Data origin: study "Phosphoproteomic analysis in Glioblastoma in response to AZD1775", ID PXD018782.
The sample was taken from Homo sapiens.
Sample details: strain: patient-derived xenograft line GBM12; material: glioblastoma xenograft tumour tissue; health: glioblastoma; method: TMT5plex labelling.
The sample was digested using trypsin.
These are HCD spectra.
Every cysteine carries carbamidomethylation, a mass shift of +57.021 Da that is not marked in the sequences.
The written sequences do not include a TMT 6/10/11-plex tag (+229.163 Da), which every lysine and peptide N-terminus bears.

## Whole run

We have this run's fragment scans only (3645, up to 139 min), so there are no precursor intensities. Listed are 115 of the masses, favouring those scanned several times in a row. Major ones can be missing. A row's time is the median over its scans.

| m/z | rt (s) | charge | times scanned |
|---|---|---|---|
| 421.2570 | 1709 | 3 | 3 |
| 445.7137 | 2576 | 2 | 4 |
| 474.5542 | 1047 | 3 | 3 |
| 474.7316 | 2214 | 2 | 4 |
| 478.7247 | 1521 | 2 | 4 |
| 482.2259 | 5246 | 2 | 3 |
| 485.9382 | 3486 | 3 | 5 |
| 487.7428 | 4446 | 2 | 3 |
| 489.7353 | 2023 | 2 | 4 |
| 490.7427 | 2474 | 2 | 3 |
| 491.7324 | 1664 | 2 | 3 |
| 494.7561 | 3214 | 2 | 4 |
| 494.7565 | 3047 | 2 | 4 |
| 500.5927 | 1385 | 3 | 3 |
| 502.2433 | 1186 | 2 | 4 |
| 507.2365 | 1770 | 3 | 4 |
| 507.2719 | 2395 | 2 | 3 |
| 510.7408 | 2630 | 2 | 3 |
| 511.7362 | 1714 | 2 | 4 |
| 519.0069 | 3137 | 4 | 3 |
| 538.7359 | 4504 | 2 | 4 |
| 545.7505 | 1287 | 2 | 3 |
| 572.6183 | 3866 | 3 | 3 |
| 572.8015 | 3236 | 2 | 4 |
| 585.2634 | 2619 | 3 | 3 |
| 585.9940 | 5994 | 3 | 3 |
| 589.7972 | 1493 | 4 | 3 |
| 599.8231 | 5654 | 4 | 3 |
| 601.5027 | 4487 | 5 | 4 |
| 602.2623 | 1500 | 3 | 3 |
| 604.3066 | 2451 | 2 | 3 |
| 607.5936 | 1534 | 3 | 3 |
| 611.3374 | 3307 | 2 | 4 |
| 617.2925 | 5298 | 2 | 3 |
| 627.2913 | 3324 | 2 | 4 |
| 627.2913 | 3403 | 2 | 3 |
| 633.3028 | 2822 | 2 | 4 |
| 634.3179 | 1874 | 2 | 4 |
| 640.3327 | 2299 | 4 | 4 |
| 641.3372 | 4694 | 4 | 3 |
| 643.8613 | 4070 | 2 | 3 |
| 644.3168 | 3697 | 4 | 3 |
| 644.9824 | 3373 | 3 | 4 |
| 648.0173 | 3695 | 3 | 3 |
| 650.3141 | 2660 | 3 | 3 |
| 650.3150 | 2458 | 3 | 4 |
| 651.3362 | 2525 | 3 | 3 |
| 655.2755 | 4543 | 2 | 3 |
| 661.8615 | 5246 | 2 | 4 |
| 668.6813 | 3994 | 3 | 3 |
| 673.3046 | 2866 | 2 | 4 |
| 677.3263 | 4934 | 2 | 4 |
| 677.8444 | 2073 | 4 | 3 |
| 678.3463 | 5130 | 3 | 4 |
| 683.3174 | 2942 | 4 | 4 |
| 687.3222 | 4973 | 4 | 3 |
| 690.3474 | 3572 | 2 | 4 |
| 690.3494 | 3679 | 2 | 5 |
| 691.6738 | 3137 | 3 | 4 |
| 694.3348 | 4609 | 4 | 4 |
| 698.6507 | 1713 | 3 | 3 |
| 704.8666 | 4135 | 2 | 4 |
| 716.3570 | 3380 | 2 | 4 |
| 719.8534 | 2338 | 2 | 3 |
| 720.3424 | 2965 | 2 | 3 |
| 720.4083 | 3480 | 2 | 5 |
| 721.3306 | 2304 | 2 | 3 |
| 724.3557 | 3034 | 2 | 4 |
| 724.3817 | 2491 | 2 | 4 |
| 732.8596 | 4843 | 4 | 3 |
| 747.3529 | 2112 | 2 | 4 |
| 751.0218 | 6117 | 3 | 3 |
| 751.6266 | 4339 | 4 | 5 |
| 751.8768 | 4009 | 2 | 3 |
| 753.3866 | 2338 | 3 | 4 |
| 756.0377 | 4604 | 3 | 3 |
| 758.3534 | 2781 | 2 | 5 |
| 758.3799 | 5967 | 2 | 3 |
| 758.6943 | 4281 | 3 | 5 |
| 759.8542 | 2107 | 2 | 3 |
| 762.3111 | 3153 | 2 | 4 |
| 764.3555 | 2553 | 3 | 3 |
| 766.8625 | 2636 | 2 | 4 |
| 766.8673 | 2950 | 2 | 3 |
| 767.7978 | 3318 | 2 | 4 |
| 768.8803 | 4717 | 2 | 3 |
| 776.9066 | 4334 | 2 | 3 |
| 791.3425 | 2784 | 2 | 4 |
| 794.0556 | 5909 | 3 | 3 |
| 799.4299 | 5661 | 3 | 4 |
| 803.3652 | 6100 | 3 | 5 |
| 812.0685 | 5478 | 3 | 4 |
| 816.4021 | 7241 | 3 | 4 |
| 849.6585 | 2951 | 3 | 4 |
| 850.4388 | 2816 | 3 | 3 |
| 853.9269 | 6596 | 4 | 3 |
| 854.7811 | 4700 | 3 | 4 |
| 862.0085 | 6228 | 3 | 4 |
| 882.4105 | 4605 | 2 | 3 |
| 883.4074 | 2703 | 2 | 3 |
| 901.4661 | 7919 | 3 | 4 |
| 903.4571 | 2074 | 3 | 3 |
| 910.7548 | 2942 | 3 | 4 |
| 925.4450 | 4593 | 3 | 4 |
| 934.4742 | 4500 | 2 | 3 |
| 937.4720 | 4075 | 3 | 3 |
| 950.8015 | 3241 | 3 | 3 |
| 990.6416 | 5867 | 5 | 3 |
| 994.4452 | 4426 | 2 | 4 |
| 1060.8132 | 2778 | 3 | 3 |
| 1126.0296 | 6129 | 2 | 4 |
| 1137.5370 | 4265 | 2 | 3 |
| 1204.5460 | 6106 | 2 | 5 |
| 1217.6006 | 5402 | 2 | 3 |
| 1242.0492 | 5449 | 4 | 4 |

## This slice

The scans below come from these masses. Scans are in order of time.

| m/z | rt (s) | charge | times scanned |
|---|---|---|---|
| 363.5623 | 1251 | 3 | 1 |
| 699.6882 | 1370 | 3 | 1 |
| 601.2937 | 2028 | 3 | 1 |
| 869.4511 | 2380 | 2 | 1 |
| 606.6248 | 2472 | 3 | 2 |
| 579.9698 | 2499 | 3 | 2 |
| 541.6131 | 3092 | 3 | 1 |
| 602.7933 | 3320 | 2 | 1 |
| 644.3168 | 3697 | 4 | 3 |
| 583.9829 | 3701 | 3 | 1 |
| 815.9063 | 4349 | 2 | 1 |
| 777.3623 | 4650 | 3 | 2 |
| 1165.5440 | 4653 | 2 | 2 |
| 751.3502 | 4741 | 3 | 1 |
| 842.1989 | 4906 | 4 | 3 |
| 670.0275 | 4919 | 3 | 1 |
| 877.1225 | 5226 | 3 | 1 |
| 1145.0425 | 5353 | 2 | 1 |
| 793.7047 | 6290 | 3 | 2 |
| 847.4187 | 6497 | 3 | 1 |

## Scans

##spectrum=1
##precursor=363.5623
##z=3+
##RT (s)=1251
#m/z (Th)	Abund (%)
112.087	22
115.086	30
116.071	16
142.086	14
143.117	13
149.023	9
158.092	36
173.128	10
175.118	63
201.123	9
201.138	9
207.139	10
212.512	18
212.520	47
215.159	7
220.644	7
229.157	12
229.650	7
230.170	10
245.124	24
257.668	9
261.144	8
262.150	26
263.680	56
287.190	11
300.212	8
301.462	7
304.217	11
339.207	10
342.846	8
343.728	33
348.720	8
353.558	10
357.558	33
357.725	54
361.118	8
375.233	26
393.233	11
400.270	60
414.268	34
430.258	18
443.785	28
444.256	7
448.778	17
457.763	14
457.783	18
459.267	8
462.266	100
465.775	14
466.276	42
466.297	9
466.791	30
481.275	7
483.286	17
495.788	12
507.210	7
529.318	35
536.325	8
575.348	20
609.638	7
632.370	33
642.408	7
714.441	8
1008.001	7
Fragment matches: 175.118 = y1; 262.150 = y2; 375.233 = y3; 462.266 = y4; 575.348 = y5; 632.370 = y6; 287.190 = b1; 229.157 = b2(2+); 257.668 = b3(2+); 714.441 = b5; 357.725 = b5(2+); 414.268 = b6(2+); 457.783 = b7(2+); 158.092 = y1-NH3; 245.124 = y2-NH3; 444.256 = y4-H2O; 393.233 = y7-NH3(2+); 220.644 = b2-NH3(2+); 348.720 = b5-H2O(2+); 448.778 = b7-H2O(2+); 357.558 = parent-H2O(3+); 173.128 = internal LS-CO; 201.123 = internal LS; 112.087 = Imm-R-NH3; 230.170 = intact tag
Call: GR[Methyl]GLSLSR
Probability: 0.90
Also possible: n/a

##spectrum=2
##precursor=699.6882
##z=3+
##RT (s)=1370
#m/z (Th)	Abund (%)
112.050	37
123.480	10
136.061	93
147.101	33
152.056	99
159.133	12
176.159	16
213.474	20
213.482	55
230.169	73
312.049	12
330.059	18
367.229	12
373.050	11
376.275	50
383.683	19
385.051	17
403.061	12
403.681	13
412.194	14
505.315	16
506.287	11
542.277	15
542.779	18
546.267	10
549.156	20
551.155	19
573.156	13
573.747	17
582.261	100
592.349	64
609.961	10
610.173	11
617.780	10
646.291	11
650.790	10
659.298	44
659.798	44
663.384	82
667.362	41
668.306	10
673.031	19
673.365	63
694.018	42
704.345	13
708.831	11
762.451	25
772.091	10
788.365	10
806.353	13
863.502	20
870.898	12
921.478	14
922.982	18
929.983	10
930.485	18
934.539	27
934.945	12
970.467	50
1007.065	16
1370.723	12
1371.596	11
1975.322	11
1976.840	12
Fragment matches: 376.275 = y1; 505.315 = y2; 592.349 = y3; 663.384 = y4; 762.451 = y5; 863.502 = y6; 934.539 = y7; 367.229 = b1; 383.683 = b3(2+); 412.194 = b4(2+); 582.261 = b8(2+); 617.780 = b9(2+); 668.306 = b10(2+); 806.353 = b4-NH3; 403.681 = b4-NH3(2+); 573.747 = b8-NH3(2+); 659.298 = b10-H2O(2+); 708.831 = b11-H2O(2+); 788.365 = b13-NH3(2+); 694.018 = parent-NH3(3+); 230.169 = intact tag; 659.798 = b10-H2O(2+) M+1
Call: HY[Phospho]RGPAGDATVASEK
Probability: 0.99
Also possible: n/a

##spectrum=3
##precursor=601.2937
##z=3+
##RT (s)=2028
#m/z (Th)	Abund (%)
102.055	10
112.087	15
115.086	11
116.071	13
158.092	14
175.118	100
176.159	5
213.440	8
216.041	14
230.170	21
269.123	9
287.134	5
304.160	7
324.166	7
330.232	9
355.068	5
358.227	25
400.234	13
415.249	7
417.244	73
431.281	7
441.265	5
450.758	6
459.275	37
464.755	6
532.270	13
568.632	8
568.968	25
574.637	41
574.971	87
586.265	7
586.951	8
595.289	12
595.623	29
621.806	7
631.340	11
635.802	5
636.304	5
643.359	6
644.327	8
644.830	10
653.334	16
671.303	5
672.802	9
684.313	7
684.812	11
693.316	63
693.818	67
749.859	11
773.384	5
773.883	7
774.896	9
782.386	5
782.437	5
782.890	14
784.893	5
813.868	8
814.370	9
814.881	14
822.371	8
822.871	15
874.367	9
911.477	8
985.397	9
Fragment matches: 175.118 = y1; 304.160 = y2; 417.244 = y3; 532.270 = y4; 631.340 = y5; 874.367 = y6; 358.227 = b1; 459.275 = b2; 643.359 = b4; 400.234 = b5(2+); 464.755 = b6(2+); 586.265 = b7(2+); 635.802 = b8(2+); 693.316 = b9(2+); 749.859 = b10(2+); 158.092 = y1-NH3; 287.134 = y2-NH3; 985.397 = y7-H2O; 441.265 = b2-H2O; 782.437 = b5-NH3; 911.477 = b6-NH3; 684.313 = b9-H2O(2+); 330.232 = a1; 431.281 = a2; 568.632 = parent-H3PO4(3+); 595.289 = parent-H2O(3+); 102.055 = Imm-E; 112.087 = Imm-R-NH3; 216.041 = Imm-Y(ph); 230.170 = intact tag; 636.304 = b8(2+) M+1; 684.812 = b9-H2O(2+) M+1; 693.818 = b9(2+) M+1
Call: QTPSREY[Phospho]VDLER
Probability: 0.99
Also possible: n/a

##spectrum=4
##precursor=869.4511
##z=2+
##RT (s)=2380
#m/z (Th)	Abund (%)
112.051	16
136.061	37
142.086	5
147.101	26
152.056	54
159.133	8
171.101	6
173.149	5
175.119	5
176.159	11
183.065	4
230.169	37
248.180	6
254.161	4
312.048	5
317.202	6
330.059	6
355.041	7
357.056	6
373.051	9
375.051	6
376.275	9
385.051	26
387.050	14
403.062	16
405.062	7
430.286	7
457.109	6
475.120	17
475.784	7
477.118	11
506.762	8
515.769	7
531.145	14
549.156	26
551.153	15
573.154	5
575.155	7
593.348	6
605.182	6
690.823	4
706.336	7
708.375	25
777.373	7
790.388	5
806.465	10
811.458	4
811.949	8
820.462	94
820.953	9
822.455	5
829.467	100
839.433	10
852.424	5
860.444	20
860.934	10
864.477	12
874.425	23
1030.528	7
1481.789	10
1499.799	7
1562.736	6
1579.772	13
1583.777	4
Fragment matches: 376.275 = y1; 706.336 = y3; 777.373 = y4; 874.425 = y5; 1030.528 = y6; 515.769 = y6(2+); 317.202 = b1; 430.286 = b2; 593.348 = b3; 708.375 = b4; 864.477 = b5; 506.762 = y6-H2O(2+); 820.462 = parent-H3PO4(2+); 860.444 = parent-H2O(2+); 860.934 = parent-NH3(2+); 230.169 = intact tag
Call: SLYDRPASY[Phospho]K
Probability: 0.99
Also possible: n/a

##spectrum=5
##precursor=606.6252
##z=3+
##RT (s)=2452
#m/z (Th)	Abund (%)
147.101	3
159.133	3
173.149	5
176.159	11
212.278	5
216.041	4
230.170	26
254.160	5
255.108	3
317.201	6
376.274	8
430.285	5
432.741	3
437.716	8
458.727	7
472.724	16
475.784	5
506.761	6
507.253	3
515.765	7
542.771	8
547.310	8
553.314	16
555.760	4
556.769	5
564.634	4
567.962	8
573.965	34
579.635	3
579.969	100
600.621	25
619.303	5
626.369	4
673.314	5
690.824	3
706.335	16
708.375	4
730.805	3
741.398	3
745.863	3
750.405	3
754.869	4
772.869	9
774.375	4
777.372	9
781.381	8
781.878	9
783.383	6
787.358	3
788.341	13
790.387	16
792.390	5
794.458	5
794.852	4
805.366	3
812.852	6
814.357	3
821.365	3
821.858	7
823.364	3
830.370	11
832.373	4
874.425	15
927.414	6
Against scan 4, the neutral mass is about 79.97 Da heavier. Recurring here: that scan's b1, b2, y1, y3, y4, y5 and y6(2+). Moved by the same mass: scan 4's b3 to 673.314, b4 to 788.341.
Fragment matches: 376.274 = y1; 619.303 = y2; 706.335 = y3; 777.372 = y4; 874.425 = y5; 437.716 = y5(2+); 515.765 = y6(2+); 317.201 = b1; 430.285 = b2; 673.314 = b3; 788.341 = b4; 472.724 = b5(2+); 556.769 = b7(2+); 506.761 = y6-H2O(2+); 507.253 = y6-NH3(2+); 927.414 = b5-NH3; 573.965 = parent-H3PO4(3+); 600.621 = parent-H2O(3+); 216.041 = Imm-Y(ph); 230.170 = intact tag
Call: SLY[Phospho]DRPASY[Phospho]K
Probability: 0.99
Also possible: n/a

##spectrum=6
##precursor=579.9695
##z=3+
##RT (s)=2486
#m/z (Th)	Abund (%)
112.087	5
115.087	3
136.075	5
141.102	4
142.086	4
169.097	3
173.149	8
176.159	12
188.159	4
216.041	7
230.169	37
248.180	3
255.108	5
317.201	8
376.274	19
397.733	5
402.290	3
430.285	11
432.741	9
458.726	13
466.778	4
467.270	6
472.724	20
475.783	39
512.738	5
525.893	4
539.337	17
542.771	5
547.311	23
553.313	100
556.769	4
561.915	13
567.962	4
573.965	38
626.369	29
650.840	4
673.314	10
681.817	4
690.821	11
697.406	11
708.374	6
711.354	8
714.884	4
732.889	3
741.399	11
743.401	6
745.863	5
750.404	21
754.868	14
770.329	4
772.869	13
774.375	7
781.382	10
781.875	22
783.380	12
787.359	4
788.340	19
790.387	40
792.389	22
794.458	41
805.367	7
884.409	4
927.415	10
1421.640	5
Same neutral mass as scan 4, in a different charge state, but 2 min later. A modification may sit on another residue here, which would move the fragments between the two sites. The peaks in common include that scan's b1, b2 and y1.
Fragment matches: 376.274 = y1; 539.337 = y2; 626.369 = y3; 697.406 = y4; 794.458 = y5; 397.733 = y5(2+); 475.783 = y6(2+); 711.354 = y9(2+); 317.201 = b1; 430.285 = b2; 673.314 = b3; 788.340 = b4; 472.724 = b5(2+); 556.769 = b7(2+); 681.817 = b9(2+); 466.778 = y6-H2O(2+); 467.270 = y6-NH3(2+); 770.329 = b4-H2O; 927.415 = b5-NH3; 512.738 = b6-NH3(2+); 402.290 = a2; 547.311 = parent-H3PO4(3+); 573.965 = parent-H2O(3+); 141.102 = internal PA-CO; 169.097 = internal PA; 112.087 = Imm-R-NH3; 136.075 = Imm-Y; 216.041 = Imm-Y(ph); 230.169 = intact tag
Call: SLY[Phospho]DRPASYK
Probability: 0.99
Also possible: n/a

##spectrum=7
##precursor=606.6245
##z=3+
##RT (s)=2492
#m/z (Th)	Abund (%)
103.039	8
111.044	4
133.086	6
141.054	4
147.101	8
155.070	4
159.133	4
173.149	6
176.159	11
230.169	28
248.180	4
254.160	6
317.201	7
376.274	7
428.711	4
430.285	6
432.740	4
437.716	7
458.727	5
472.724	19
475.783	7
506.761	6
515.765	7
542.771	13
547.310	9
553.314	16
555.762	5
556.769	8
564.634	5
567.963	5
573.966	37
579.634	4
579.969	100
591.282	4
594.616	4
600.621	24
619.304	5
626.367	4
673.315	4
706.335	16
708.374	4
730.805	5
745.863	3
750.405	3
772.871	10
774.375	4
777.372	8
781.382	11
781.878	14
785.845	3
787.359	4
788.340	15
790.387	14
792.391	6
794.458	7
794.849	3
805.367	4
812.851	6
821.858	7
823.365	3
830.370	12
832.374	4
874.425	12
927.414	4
The same precursor as scan 5. Shared peaks include scan 5's b7(2+), y1, y2, y3, y4, y5, y5(2+) and y6(2+).
Fragment matches: 376.274 = y1; 619.304 = y2; 706.335 = y3; 777.372 = y4; 874.425 = y5; 437.716 = y5(2+); 515.765 = y6(2+); 317.201 = b1; 430.285 = b2; 673.315 = b3; 788.340 = b4; 472.724 = b5(2+); 556.769 = b7(2+); 428.711 = y5-H2O(2+); 506.761 = y6-H2O(2+); 927.414 = b5-NH3; 591.282 = b8-H2O(2+); 573.966 = parent-H3PO4(3+); 600.621 = parent-H2O(3+); 230.169 = intact tag
Call: SLY[Phospho]DRPASY[Phospho]K
Probability: 0.99
Also possible: n/a

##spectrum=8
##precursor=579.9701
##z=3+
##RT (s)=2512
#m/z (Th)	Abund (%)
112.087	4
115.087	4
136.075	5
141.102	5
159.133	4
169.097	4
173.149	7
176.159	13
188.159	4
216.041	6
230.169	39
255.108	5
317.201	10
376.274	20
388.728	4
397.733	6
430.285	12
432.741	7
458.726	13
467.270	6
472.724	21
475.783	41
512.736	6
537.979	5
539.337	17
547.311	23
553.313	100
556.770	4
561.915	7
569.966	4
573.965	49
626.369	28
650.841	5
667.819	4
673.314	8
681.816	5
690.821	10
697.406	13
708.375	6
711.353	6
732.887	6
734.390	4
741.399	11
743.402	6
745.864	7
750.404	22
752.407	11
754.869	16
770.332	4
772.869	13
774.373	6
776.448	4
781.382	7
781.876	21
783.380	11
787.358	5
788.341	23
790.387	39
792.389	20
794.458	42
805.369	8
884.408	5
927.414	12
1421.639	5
The same neutral mass as scan 4, at another charge, but 2 min later. A modification may sit on another residue here, which would move the fragments between the two sites. Recurring here: that scan's b1, b2 and y1.
Fragment matches: 376.274 = y1; 539.337 = y2; 626.369 = y3; 697.406 = y4; 794.458 = y5; 397.733 = y5(2+); 475.783 = y6(2+); 711.353 = y9(2+); 317.201 = b1; 430.285 = b2; 673.314 = b3; 788.341 = b4; 472.724 = b5(2+); 556.770 = b7(2+); 681.816 = b9(2+); 776.448 = y5-H2O; 388.728 = y5-H2O(2+); 467.270 = y6-NH3(2+); 770.332 = b4-H2O; 927.414 = b5-NH3; 512.736 = b6-NH3(2+); 547.311 = parent-H3PO4(3+); 573.965 = parent-H2O(3+); 141.102 = internal PA-CO; 169.097 = internal PA; 112.087 = Imm-R-NH3; 136.075 = Imm-Y; 216.041 = Imm-Y(ph); 230.169 = intact tag
Call: SLY[Phospho]DRPASYK
Probability: 0.99
Also possible: n/a

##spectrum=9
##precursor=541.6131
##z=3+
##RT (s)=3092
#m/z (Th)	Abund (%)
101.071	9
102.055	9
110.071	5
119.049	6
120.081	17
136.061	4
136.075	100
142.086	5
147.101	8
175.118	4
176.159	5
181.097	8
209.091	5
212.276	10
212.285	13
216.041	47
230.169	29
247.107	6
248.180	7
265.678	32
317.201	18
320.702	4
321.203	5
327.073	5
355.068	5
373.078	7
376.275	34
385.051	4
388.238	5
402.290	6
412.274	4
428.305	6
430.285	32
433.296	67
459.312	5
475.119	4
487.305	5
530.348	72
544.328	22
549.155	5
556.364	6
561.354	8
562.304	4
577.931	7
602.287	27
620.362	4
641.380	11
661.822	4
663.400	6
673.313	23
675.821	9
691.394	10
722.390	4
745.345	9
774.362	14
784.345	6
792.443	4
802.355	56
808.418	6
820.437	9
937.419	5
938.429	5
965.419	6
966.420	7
Fragment matches: 376.275 = y1; 433.296 = y2; 530.348 = y3; 265.678 = y3(2+); 317.201 = b1; 430.285 = b2; 673.313 = b3; 802.355 = b4; 965.419 = b5; 641.380 = y4-NH3; 412.274 = b2-H2O; 784.345 = b4-H2O; 402.290 = a2; 774.362 = a4; 937.419 = a5; 355.068 = internal Y[Phospho]E-H2O; 373.078 = internal Y[Phospho]E; 101.071 = Imm-Q; 102.055 = Imm-E; 136.075 = Imm-Y; 216.041 = Imm-Y(ph); 230.169 = intact tag; 938.429 = a5 M+1; 966.420 = b5 M+1
Call: SIY[Phospho]EYQPGK
Probability: 0.99
Also possible: n/a

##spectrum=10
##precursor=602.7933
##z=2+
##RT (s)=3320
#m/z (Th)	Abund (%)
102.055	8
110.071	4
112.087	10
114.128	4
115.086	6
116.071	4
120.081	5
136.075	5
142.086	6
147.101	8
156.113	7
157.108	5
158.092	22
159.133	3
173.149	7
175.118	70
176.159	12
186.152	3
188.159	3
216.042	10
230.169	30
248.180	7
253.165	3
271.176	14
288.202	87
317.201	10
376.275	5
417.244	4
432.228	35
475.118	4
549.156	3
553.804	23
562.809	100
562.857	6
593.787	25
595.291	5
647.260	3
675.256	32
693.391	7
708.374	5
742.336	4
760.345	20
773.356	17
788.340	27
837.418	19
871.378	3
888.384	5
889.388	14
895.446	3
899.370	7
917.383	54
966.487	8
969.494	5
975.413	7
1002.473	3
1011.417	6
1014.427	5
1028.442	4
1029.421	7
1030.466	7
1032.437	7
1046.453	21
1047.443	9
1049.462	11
Fragment matches: 175.118 = y1; 288.202 = y2; 417.244 = y3; 773.356 = y5; 888.384 = y6; 317.201 = b1; 432.228 = b2; 675.256 = b3; 788.340 = b4; 917.383 = b5; 1030.466 = b6; 157.108 = y1-H2O; 158.092 = y1-NH3; 271.176 = y2-NH3; 899.370 = b5-H2O; 647.260 = a3; 760.345 = a4; 889.388 = a5; 1002.473 = a6; 553.804 = parent-H3PO4(2+); 593.787 = parent-H2O(2+); 102.055 = Imm-E; 112.087 = Imm-R-NH3; 136.075 = Imm-Y; 216.042 = Imm-Y(ph); 230.169 = intact tag
Call: SDY[Phospho]LELR
Probability: 0.99
Also possible: n/a

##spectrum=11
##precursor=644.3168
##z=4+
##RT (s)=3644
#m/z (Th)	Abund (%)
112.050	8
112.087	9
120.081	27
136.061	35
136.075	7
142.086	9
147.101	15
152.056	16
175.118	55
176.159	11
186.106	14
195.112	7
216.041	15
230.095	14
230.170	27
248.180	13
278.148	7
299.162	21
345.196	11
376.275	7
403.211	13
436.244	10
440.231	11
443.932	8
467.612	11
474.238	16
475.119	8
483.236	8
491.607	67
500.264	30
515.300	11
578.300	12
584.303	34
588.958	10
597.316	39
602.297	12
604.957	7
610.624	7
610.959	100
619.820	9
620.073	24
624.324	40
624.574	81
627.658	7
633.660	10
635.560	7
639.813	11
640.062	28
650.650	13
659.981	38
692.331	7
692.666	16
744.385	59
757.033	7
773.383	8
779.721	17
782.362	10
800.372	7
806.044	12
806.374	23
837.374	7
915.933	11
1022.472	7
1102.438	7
Fragment matches: 175.118 = y1; 403.211 = y3; 500.264 = y4; 597.316 = y5; 299.162 = y5(2+); 744.385 = y6; 1102.438 = y8; 345.196 = b1; 474.238 = b2; 602.297 = b4; 436.244 = b6(2+); 491.607 = b9(3+); 915.933 = b11(2+); 610.959 = b11(3+); 659.981 = b12(3+); 692.331 = b13(3+); 757.033 = b15(3+); 483.236 = y4-NH3; 619.820 = parent-H3PO4(4+); 639.813 = parent-H2O(4+); 640.062 = parent-NH3(4+); 195.112 = internal PP; 112.087 = Imm-R-NH3; 120.081 = Imm-F; 136.075 = Imm-Y; 216.041 = Imm-Y(ph); 230.170 = intact tag; 620.073 = parent-H3PO4(4+) M+1; 692.666 = b13(3+) M+1
Call: DEAGLREKDY[Phospho]DFPPPMR
Probability: 0.99
Also possible: n/a

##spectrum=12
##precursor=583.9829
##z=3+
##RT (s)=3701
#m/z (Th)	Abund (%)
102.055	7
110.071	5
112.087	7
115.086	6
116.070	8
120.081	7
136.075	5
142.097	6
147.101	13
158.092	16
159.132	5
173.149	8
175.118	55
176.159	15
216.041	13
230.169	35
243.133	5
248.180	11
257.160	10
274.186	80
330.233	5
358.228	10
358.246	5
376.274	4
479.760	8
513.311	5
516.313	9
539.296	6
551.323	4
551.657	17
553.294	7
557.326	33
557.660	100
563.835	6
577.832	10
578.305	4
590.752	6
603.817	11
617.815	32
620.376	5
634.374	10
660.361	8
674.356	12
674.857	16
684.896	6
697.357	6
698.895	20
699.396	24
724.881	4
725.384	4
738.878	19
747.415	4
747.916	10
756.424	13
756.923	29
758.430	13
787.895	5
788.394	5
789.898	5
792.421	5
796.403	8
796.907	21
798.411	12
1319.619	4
Fragment matches: 175.118 = y1; 274.186 = y2; 516.313 = y4; 792.421 = y6; 358.228 = b1; 358.246 = b2(2+); 479.760 = b3(2+); 553.294 = b4(2+); 617.815 = b5(2+); 674.356 = b6(2+); 738.878 = b7(2+); 158.092 = y1-NH3; 257.160 = y2-NH3; 330.233 = a1; 551.323 = parent-H3PO4(3+); 578.305 = parent-NH3(3+); 102.055 = Imm-E; 112.087 = Imm-R-NH3; 120.081 = Imm-F; 136.075 = Imm-Y; 216.041 = Imm-Y(ph); 230.169 = intact tag; 674.857 = b6(2+) M+1
Call: QKY[Phospho]FELEVR
Probability: 0.99
Also possible: n/a

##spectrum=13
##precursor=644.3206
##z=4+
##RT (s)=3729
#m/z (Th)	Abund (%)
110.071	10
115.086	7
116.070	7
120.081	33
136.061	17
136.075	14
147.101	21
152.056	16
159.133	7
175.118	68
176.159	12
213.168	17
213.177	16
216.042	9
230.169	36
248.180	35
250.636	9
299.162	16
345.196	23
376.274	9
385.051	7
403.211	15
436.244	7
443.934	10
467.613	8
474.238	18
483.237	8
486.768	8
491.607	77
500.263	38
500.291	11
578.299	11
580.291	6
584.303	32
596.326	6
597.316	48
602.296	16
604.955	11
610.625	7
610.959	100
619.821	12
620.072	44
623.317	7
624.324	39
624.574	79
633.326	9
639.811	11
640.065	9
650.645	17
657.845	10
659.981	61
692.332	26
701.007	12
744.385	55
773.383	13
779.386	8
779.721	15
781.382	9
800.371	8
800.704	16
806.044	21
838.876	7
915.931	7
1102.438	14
The same precursor as scan 11. The peaks in common include scan 11's b13(3+), y1, y3, y4, y5, y5(2+), y6 and y8.
Fragment matches: 175.118 = y1; 403.211 = y3; 500.263 = y4; 250.636 = y4(2+); 597.316 = y5; 299.162 = y5(2+); 744.385 = y6; 1102.438 = y8; 701.007 = y15(3+); 345.196 = b1; 474.238 = b2; 602.296 = b4; 436.244 = b6(2+); 491.607 = b9(3+); 915.931 = b11(2+); 610.959 = b11(3+); 659.981 = b12(3+); 692.332 = b13(3+); 483.237 = y4-NH3; 580.291 = y5-NH3; 619.821 = parent-H3PO4(4+); 639.811 = parent-H2O(4+); 640.065 = parent-NH3(4+); 120.081 = Imm-F; 136.075 = Imm-Y; 216.042 = Imm-Y(ph); 230.169 = intact tag
Call: DEAGLREKDY[Phospho]DFPPPMR
Probability: 0.90
Also possible: n/a

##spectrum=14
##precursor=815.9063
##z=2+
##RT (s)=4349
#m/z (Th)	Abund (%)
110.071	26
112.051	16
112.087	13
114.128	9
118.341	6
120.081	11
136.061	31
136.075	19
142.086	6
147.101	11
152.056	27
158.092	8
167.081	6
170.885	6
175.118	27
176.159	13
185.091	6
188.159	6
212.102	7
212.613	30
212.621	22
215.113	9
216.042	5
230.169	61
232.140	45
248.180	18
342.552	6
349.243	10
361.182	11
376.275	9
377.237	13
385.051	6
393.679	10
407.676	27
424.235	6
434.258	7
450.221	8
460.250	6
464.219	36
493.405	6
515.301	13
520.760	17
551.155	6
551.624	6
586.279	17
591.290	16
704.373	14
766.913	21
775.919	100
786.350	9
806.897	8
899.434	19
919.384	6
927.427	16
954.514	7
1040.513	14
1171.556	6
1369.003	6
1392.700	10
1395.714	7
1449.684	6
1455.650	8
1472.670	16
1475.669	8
Fragment matches: 175.118 = y1; 232.140 = y2; 361.182 = y3; 460.250 = y4; 591.290 = y5; 704.373 = y6; 954.514 = y8; 377.237 = b1; 434.258 = b2; 927.427 = b5; 464.219 = b5(2+); 1040.513 = b6; 520.760 = b6(2+); 1171.556 = b7; 586.279 = b7(2+); 158.092 = y1-NH3; 215.113 = y2-NH3; 349.243 = a1; 899.434 = a5; 766.913 = parent-H3PO4(2+); 806.897 = parent-H2O(2+); 110.071 = Imm-H; 112.087 = Imm-R-NH3; 120.081 = Imm-F; 136.075 = Imm-Y; 216.042 = Imm-Y(ph); 230.169 = intact tag
Call: FGY[Phospho]HIIMVEGR
Probability: 0.99
Also possible: n/a

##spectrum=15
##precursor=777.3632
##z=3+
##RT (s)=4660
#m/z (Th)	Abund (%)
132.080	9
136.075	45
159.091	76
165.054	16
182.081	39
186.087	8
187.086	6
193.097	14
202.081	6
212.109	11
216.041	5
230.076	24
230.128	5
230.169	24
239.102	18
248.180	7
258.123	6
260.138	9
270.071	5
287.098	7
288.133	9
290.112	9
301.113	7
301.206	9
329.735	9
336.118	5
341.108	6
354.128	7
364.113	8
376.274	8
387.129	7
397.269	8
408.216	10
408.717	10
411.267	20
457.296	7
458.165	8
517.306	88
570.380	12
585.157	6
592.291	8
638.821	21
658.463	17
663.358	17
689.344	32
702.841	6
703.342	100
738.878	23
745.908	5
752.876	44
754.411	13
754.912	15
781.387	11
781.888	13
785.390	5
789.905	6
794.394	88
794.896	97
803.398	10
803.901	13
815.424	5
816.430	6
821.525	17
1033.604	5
Fragment matches: 182.081 = y1; 239.102 = y2; 354.128 = y3; 301.206 = b1; 658.463 = b2; 329.735 = b2(2+); 821.525 = b3; 411.267 = b3(2+); 1033.604 = b5; 517.306 = b5(2+); 638.821 = b6(2+); 703.342 = b7(2+); 752.876 = b8(2+); 803.398 = b9(2+); 336.118 = y3-H2O; 794.394 = b9-H2O(2+); 186.087 = internal AN; 202.081 = internal ND-CO; 230.076 = internal ND; 230.128 = internal WA-CO; 258.123 = internal WA; 260.138 = internal TW-CO; 287.098 = internal NDG; 288.133 = internal TW; 301.113 = internal AND; 585.157 = internal PDY[Phospho]E; 136.075 = Imm-Y; 159.091 = Imm-W; 216.041 = Imm-Y(ph); 230.169 = intact tag; 794.896 = b9-H2O(2+) M+1; 803.901 = b9(2+) M+1
Call: AKYPDY[Phospho]EVTWANDGY
Probability: 0.99
Also possible: n/a

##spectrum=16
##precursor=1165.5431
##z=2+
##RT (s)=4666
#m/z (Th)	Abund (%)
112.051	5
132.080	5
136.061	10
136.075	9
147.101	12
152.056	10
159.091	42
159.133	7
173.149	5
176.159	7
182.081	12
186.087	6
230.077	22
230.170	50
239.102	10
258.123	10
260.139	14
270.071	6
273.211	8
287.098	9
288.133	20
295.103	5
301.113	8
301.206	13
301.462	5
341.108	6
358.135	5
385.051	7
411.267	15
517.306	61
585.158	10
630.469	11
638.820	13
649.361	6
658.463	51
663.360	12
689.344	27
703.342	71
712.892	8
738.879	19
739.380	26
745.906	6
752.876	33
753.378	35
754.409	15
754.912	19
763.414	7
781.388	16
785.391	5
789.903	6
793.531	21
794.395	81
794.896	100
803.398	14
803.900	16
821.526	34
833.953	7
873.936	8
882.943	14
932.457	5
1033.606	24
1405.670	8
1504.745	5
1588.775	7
Same neutral mass as scan 15, in a different charge state and at about the same time. The peaks in common include scan 15's b2, b3, b5, b7(2+), b8(2+), b9(2+), y1 and y2.
Fragment matches: 182.081 = y1; 239.102 = y2; 301.206 = b1; 658.463 = b2; 821.526 = b3; 1033.606 = b5; 1405.670 = b7; 703.342 = b7(2+); 1504.745 = b8; 752.876 = b8(2+); 803.398 = b9(2+); 1588.775 = b9-NH3; 794.395 = b9-H2O(2+); 273.211 = a1; 630.469 = a2; 793.531 = a3; 186.087 = internal AN; 230.077 = internal ND; 258.123 = internal WA; 260.139 = internal TW-CO; 287.098 = internal NDG; 288.133 = internal TW; 301.113 = internal AND; 358.135 = internal ANDG; 585.158 = internal PDY[Phospho]E; 136.075 = Imm-Y; 159.091 = Imm-W; 230.170 = intact tag; 753.378 = b8(2+) M+1; 794.896 = b9-H2O(2+) M+1; 803.900 = b9(2+) M+1
Call: AKYPDY[Phospho]EVTWANDGY
Probability: 0.99
Also possible: n/a

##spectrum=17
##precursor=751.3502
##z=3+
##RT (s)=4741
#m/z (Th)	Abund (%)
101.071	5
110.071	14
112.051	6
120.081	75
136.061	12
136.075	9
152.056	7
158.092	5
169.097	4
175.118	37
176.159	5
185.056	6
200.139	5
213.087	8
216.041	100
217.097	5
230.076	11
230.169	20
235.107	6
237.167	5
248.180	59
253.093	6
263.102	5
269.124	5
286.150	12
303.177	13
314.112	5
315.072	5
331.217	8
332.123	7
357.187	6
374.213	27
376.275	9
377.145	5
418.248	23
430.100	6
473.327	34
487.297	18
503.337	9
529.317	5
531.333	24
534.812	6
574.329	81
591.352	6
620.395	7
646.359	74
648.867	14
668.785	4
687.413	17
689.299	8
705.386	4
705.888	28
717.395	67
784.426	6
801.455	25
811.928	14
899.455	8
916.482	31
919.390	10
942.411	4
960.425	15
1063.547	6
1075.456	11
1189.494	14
Fragment matches: 175.118 = y1; 303.177 = y2; 374.213 = y3; 487.297 = y4; 574.329 = y5; 687.413 = y6; 801.455 = y7; 916.482 = y8; 1063.547 = y9; 331.217 = b1; 418.248 = b2; 531.333 = b3; 646.359 = b4; 717.395 = b5; 960.425 = b6; 1075.456 = b7; 1189.494 = b8; 158.092 = y1-NH3; 286.150 = y2-NH3; 357.187 = y3-NH3; 784.426 = y7-NH3; 899.455 = y8-NH3; 942.411 = b6-H2O; 503.337 = a3; 230.076 = internal DN; 235.107 = internal FD-CO; 263.102 = internal FD; 315.072 = internal AY[Phospho]; 377.145 = internal DNF; 430.100 = internal DAY[Phospho]; 101.071 = Imm-Q; 120.081 = Imm-F; 136.075 = Imm-Y; 216.041 = Imm-Y(ph); 230.169 = intact tag
Call: TSIDAY[Phospho]DNFDNISLAQR
Probability: 0.99
Also possible: n/a

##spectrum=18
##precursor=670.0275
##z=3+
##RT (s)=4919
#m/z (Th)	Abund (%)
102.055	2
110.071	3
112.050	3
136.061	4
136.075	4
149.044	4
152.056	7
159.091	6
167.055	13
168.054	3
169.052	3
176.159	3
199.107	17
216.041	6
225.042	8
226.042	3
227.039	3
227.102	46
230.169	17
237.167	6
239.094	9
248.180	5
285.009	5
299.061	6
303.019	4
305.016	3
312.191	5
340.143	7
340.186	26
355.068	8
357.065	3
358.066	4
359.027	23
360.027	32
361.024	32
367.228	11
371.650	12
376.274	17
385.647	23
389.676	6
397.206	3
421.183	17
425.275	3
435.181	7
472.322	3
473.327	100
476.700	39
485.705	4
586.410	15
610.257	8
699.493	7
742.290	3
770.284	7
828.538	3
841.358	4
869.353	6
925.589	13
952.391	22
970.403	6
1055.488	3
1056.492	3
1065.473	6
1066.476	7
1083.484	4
Fragment matches: 376.274 = y1; 473.327 = y2; 237.167 = y2(2+); 586.410 = y3; 699.493 = y4; 828.538 = y5; 925.589 = y6; 367.228 = b1; 610.257 = b2; 770.284 = b3; 385.647 = b3(2+); 869.353 = b4; 435.181 = b4(2+); 970.403 = b5; 485.705 = b5(2+); 1083.484 = b6; 952.391 = b5-H2O; 476.700 = b5-H2O(2+); 1065.473 = b6-H2O; 742.290 = a3; 841.358 = a4; 1055.488 = a6; 199.107 = internal PE-CO; 227.102 = internal PE; 312.191 = internal TIP; 340.186 = internal IPE; 102.055 = Imm-E; 110.071 = Imm-H; 136.075 = Imm-Y; 216.041 = Imm-Y(ph); 230.169 = intact tag; 1056.492 = a6 M+1; 1066.476 = b6-H2O M+1
Call: HY[Phospho]CVTIPEILPK
Probability: 0.99
Also possible: n/a

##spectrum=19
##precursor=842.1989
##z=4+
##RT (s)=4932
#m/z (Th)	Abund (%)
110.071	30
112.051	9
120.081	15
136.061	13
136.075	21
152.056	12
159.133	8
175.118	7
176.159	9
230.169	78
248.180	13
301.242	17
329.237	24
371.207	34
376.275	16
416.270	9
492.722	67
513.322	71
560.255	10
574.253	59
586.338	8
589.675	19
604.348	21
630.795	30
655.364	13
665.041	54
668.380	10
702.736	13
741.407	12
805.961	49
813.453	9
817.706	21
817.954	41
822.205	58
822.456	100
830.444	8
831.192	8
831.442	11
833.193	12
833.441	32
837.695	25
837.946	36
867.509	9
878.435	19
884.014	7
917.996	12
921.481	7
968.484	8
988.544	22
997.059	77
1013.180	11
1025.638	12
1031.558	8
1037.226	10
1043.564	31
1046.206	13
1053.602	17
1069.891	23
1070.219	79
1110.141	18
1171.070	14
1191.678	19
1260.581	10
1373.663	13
Fragment matches: 376.275 = y1; 668.380 = y3; 1025.638 = y4; 513.322 = y4(2+); 805.961 = y9(2+); 884.014 = y10(2+); 589.675 = y10(3+); 997.059 = y12(2+); 665.041 = y12(3+); 1053.602 = y13(2+); 702.736 = y13(3+); 1110.141 = y14(2+); 1191.678 = y15(2+); 921.481 = y17(3+); 1013.180 = y20(3+); 329.237 = b1; 416.270 = b2; 604.348 = b4; 741.407 = b5; 371.207 = b5(2+); 492.722 = b6(2+); 574.253 = b7(2+); 1260.581 = b8; 630.795 = b8(2+); 1373.663 = b9; 878.435 = b12(2+); 1171.070 = b17(2+); 988.544 = y12-NH3(2+); 586.338 = b4-H2O; 301.242 = a1; 817.706 = parent-H3PO4(4+); 837.695 = parent-H2O(4+); 837.946 = parent-NH3(4+); 110.071 = Imm-H; 136.075 = Imm-Y; 230.169 = intact tag; 817.954 = parent-H3PO4(4+) M+1
Call: VSSTHY[Phospho]YLLPERPPYLDKYEK
Probability: 0.98
Also possible: n/a

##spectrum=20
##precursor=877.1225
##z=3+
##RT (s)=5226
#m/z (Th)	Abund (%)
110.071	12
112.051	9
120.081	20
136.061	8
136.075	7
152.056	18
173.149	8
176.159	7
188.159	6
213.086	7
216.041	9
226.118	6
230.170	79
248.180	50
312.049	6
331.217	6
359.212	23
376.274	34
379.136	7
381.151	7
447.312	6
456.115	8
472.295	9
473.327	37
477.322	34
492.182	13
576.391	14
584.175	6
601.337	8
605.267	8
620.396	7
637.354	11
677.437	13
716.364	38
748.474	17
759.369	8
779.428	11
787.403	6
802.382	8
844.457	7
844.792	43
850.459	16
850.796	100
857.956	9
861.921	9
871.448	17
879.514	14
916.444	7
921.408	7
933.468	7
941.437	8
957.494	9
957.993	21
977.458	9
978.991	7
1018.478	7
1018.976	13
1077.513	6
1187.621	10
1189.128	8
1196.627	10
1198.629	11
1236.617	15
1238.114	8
Fragment matches: 376.274 = y1; 477.322 = y2; 576.391 = y3; 677.437 = y4; 748.474 = y5; 879.514 = y6; 957.494 = y12(2+); 359.212 = b1; 472.295 = b2; 601.337 = b3; 716.364 = b4; 787.403 = b5; 916.444 = b6; 637.354 = b7(2+); 802.382 = b9(2+); 941.437 = b11(2+); 1018.478 = b13-H2O(2+); 1018.976 = b13-NH3(2+); 331.217 = a1; 844.457 = parent-H3PO4(3+); 871.448 = parent-NH3(3+); 120.081 = Imm-F; 136.075 = Imm-Y; 216.041 = Imm-Y(ph); 230.170 = intact tag
Call: EIEDAEKY[Phospho]SFMATVTK
Probability: 0.98
Also possible: n/a

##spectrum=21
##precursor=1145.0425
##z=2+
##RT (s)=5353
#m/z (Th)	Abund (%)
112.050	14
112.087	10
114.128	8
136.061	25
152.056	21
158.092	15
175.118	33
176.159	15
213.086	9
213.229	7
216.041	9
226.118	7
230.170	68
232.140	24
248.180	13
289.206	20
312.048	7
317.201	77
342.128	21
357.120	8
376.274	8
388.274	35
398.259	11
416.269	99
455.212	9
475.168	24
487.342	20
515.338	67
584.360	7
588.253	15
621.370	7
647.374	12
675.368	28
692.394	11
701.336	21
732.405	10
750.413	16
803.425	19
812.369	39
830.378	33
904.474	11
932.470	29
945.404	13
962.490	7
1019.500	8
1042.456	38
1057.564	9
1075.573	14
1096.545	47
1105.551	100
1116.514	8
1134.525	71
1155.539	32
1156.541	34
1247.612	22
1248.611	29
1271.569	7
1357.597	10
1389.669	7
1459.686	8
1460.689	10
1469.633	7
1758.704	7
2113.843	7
Fragment matches: 175.118 = y1; 232.140 = y2; 475.168 = y3; 588.253 = y4; 701.336 = y5; 830.378 = y6; 945.404 = y7; 1042.456 = y8; 1155.539 = y9; 1357.597 = y11; 317.201 = b1; 416.269 = b2; 515.338 = b3; 675.368 = b4; 803.425 = b5; 932.470 = b6; 1019.500 = b7; 1134.525 = b8; 1247.612 = b9; 1459.686 = b11; 158.092 = y1-NH3; 812.369 = y6-H2O; 398.259 = b2-H2O; 1116.514 = b8-H2O; 289.206 = a1; 388.274 = a2; 487.342 = a3; 647.374 = a4; 904.474 = a6; 213.086 = internal PD; 342.128 = internal PDE; 357.120 = internal LY[Phospho]; 455.212 = internal LPDE; 112.087 = Imm-R-NH3; 216.041 = Imm-Y(ph); 230.170 = intact tag; 1156.541 = y9 M+1; 1248.611 = b9 M+1; 1460.689 = b11 M+1
Call: SVVCQESDLPDELLY[Phospho]GR
Probability: 0.90
Also possible: n/a

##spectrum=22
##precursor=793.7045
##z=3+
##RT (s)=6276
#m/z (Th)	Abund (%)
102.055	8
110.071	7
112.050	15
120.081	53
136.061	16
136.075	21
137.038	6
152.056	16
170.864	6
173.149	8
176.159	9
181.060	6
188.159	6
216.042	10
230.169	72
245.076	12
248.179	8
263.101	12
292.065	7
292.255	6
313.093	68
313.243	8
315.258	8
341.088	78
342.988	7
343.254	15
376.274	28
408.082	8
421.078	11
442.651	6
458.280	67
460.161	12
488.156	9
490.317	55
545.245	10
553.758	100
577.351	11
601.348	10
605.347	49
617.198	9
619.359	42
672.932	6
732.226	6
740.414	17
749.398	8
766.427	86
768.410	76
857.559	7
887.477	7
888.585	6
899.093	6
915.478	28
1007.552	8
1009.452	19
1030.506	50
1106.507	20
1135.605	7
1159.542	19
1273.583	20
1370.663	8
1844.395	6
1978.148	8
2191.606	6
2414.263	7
Fragment matches: 376.274 = y1; 490.317 = y2; 619.359 = y3; 766.427 = y4; 1009.452 = y5; 1106.507 = y6; 553.758 = y6(2+); 343.254 = b1; 458.280 = b2; 605.347 = b3; 768.410 = b4; 915.478 = b5; 1030.506 = b6; 1159.542 = b7; 1273.583 = b8; 601.348 = y3-H2O; 749.398 = y4-NH3; 545.245 = y6-NH3(2+); 315.258 = a1; 577.351 = a3; 740.414 = a4; 887.477 = a5; 245.076 = internal DE; 263.101 = internal DF; 313.093 = internal PY[Phospho]-CO; 341.088 = internal PY[Phospho]; 488.156 = internal PY[Phospho]F; 617.198 = internal PY[Phospho]FE; 102.055 = Imm-E; 120.081 = Imm-F; 136.075 = Imm-Y; 216.042 = Imm-Y(ph); 230.169 = intact tag
Call: IDFYFDENPY[Phospho]FENK
Probability: 0.99
Also possible: n/a

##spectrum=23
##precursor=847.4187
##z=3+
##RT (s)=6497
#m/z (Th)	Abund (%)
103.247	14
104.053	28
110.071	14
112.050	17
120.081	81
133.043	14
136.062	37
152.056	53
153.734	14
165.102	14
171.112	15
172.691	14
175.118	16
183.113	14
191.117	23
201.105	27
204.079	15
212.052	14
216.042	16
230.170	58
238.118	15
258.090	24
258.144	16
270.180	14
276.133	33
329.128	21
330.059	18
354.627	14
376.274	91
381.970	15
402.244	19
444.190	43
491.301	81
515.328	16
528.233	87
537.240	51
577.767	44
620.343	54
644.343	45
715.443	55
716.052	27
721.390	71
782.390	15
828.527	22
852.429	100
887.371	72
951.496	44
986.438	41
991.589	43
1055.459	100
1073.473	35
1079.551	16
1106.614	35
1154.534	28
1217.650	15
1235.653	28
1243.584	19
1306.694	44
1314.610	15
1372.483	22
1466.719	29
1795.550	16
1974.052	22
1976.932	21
Fragment matches: 376.274 = y1; 491.301 = y2; 620.343 = y3; 721.390 = y4; 852.429 = y5; 951.496 = y6; 1079.551 = y7; 644.343 = b4; 887.371 = b5; 986.438 = b6; 1073.473 = b7; 1243.584 = b9; 1314.610 = b10; 1055.459 = b7-H2O; 1154.534 = b8-H2O; 171.112 = internal VA; 258.144 = internal SVA; 276.133 = internal FQ; 104.053 = Imm-M; 120.081 = Imm-F; 216.042 = Imm-Y(ph); 230.170 = intact tag
Call: VAEDY[Phospho]VSVAAFQVMTEDK
Probability: 0.99
Also possible: n/a

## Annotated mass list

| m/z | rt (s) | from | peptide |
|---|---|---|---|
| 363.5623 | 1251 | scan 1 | GR[Methyl]GLSLSR |
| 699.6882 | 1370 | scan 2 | HY[Phospho]RGPAGDATVASEK |
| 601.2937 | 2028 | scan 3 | QTPSREY[Phospho]VDLER |
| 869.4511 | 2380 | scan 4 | SLYDRPASY[Phospho]K |
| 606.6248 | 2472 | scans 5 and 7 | SLY[Phospho]DRPASY[Phospho]K |
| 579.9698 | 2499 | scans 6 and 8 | SLY[Phospho]DRPASYK |
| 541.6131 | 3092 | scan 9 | SIY[Phospho]EYQPGK |
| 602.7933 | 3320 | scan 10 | SDY[Phospho]LELR |
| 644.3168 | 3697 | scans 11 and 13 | DEAGLREKDY[Phospho]DFPPPMR |
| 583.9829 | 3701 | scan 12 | QKY[Phospho]FELEVR |
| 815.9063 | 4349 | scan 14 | FGY[Phospho]HIIMVEGR |
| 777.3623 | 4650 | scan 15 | AKYPDY[Phospho]EVTWANDGY |
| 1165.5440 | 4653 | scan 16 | AKYPDY[Phospho]EVTWANDGY |
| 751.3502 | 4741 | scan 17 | TSIDAY[Phospho]DNFDNISLAQR |
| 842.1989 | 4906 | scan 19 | VSSTHY[Phospho]YLLPERPPYLDKYEK |
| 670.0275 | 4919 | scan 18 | HY[Phospho]CVTIPEILPK |
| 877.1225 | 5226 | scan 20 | EIEDAEKY[Phospho]SFMATVTK |
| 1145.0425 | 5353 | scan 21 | SVVCQESDLPDELLY[Phospho]GR |
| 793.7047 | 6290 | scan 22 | IDFYFDENPY[Phospho]FENK |
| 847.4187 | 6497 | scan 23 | VAEDY[Phospho]VSVAAFQVMTEDK |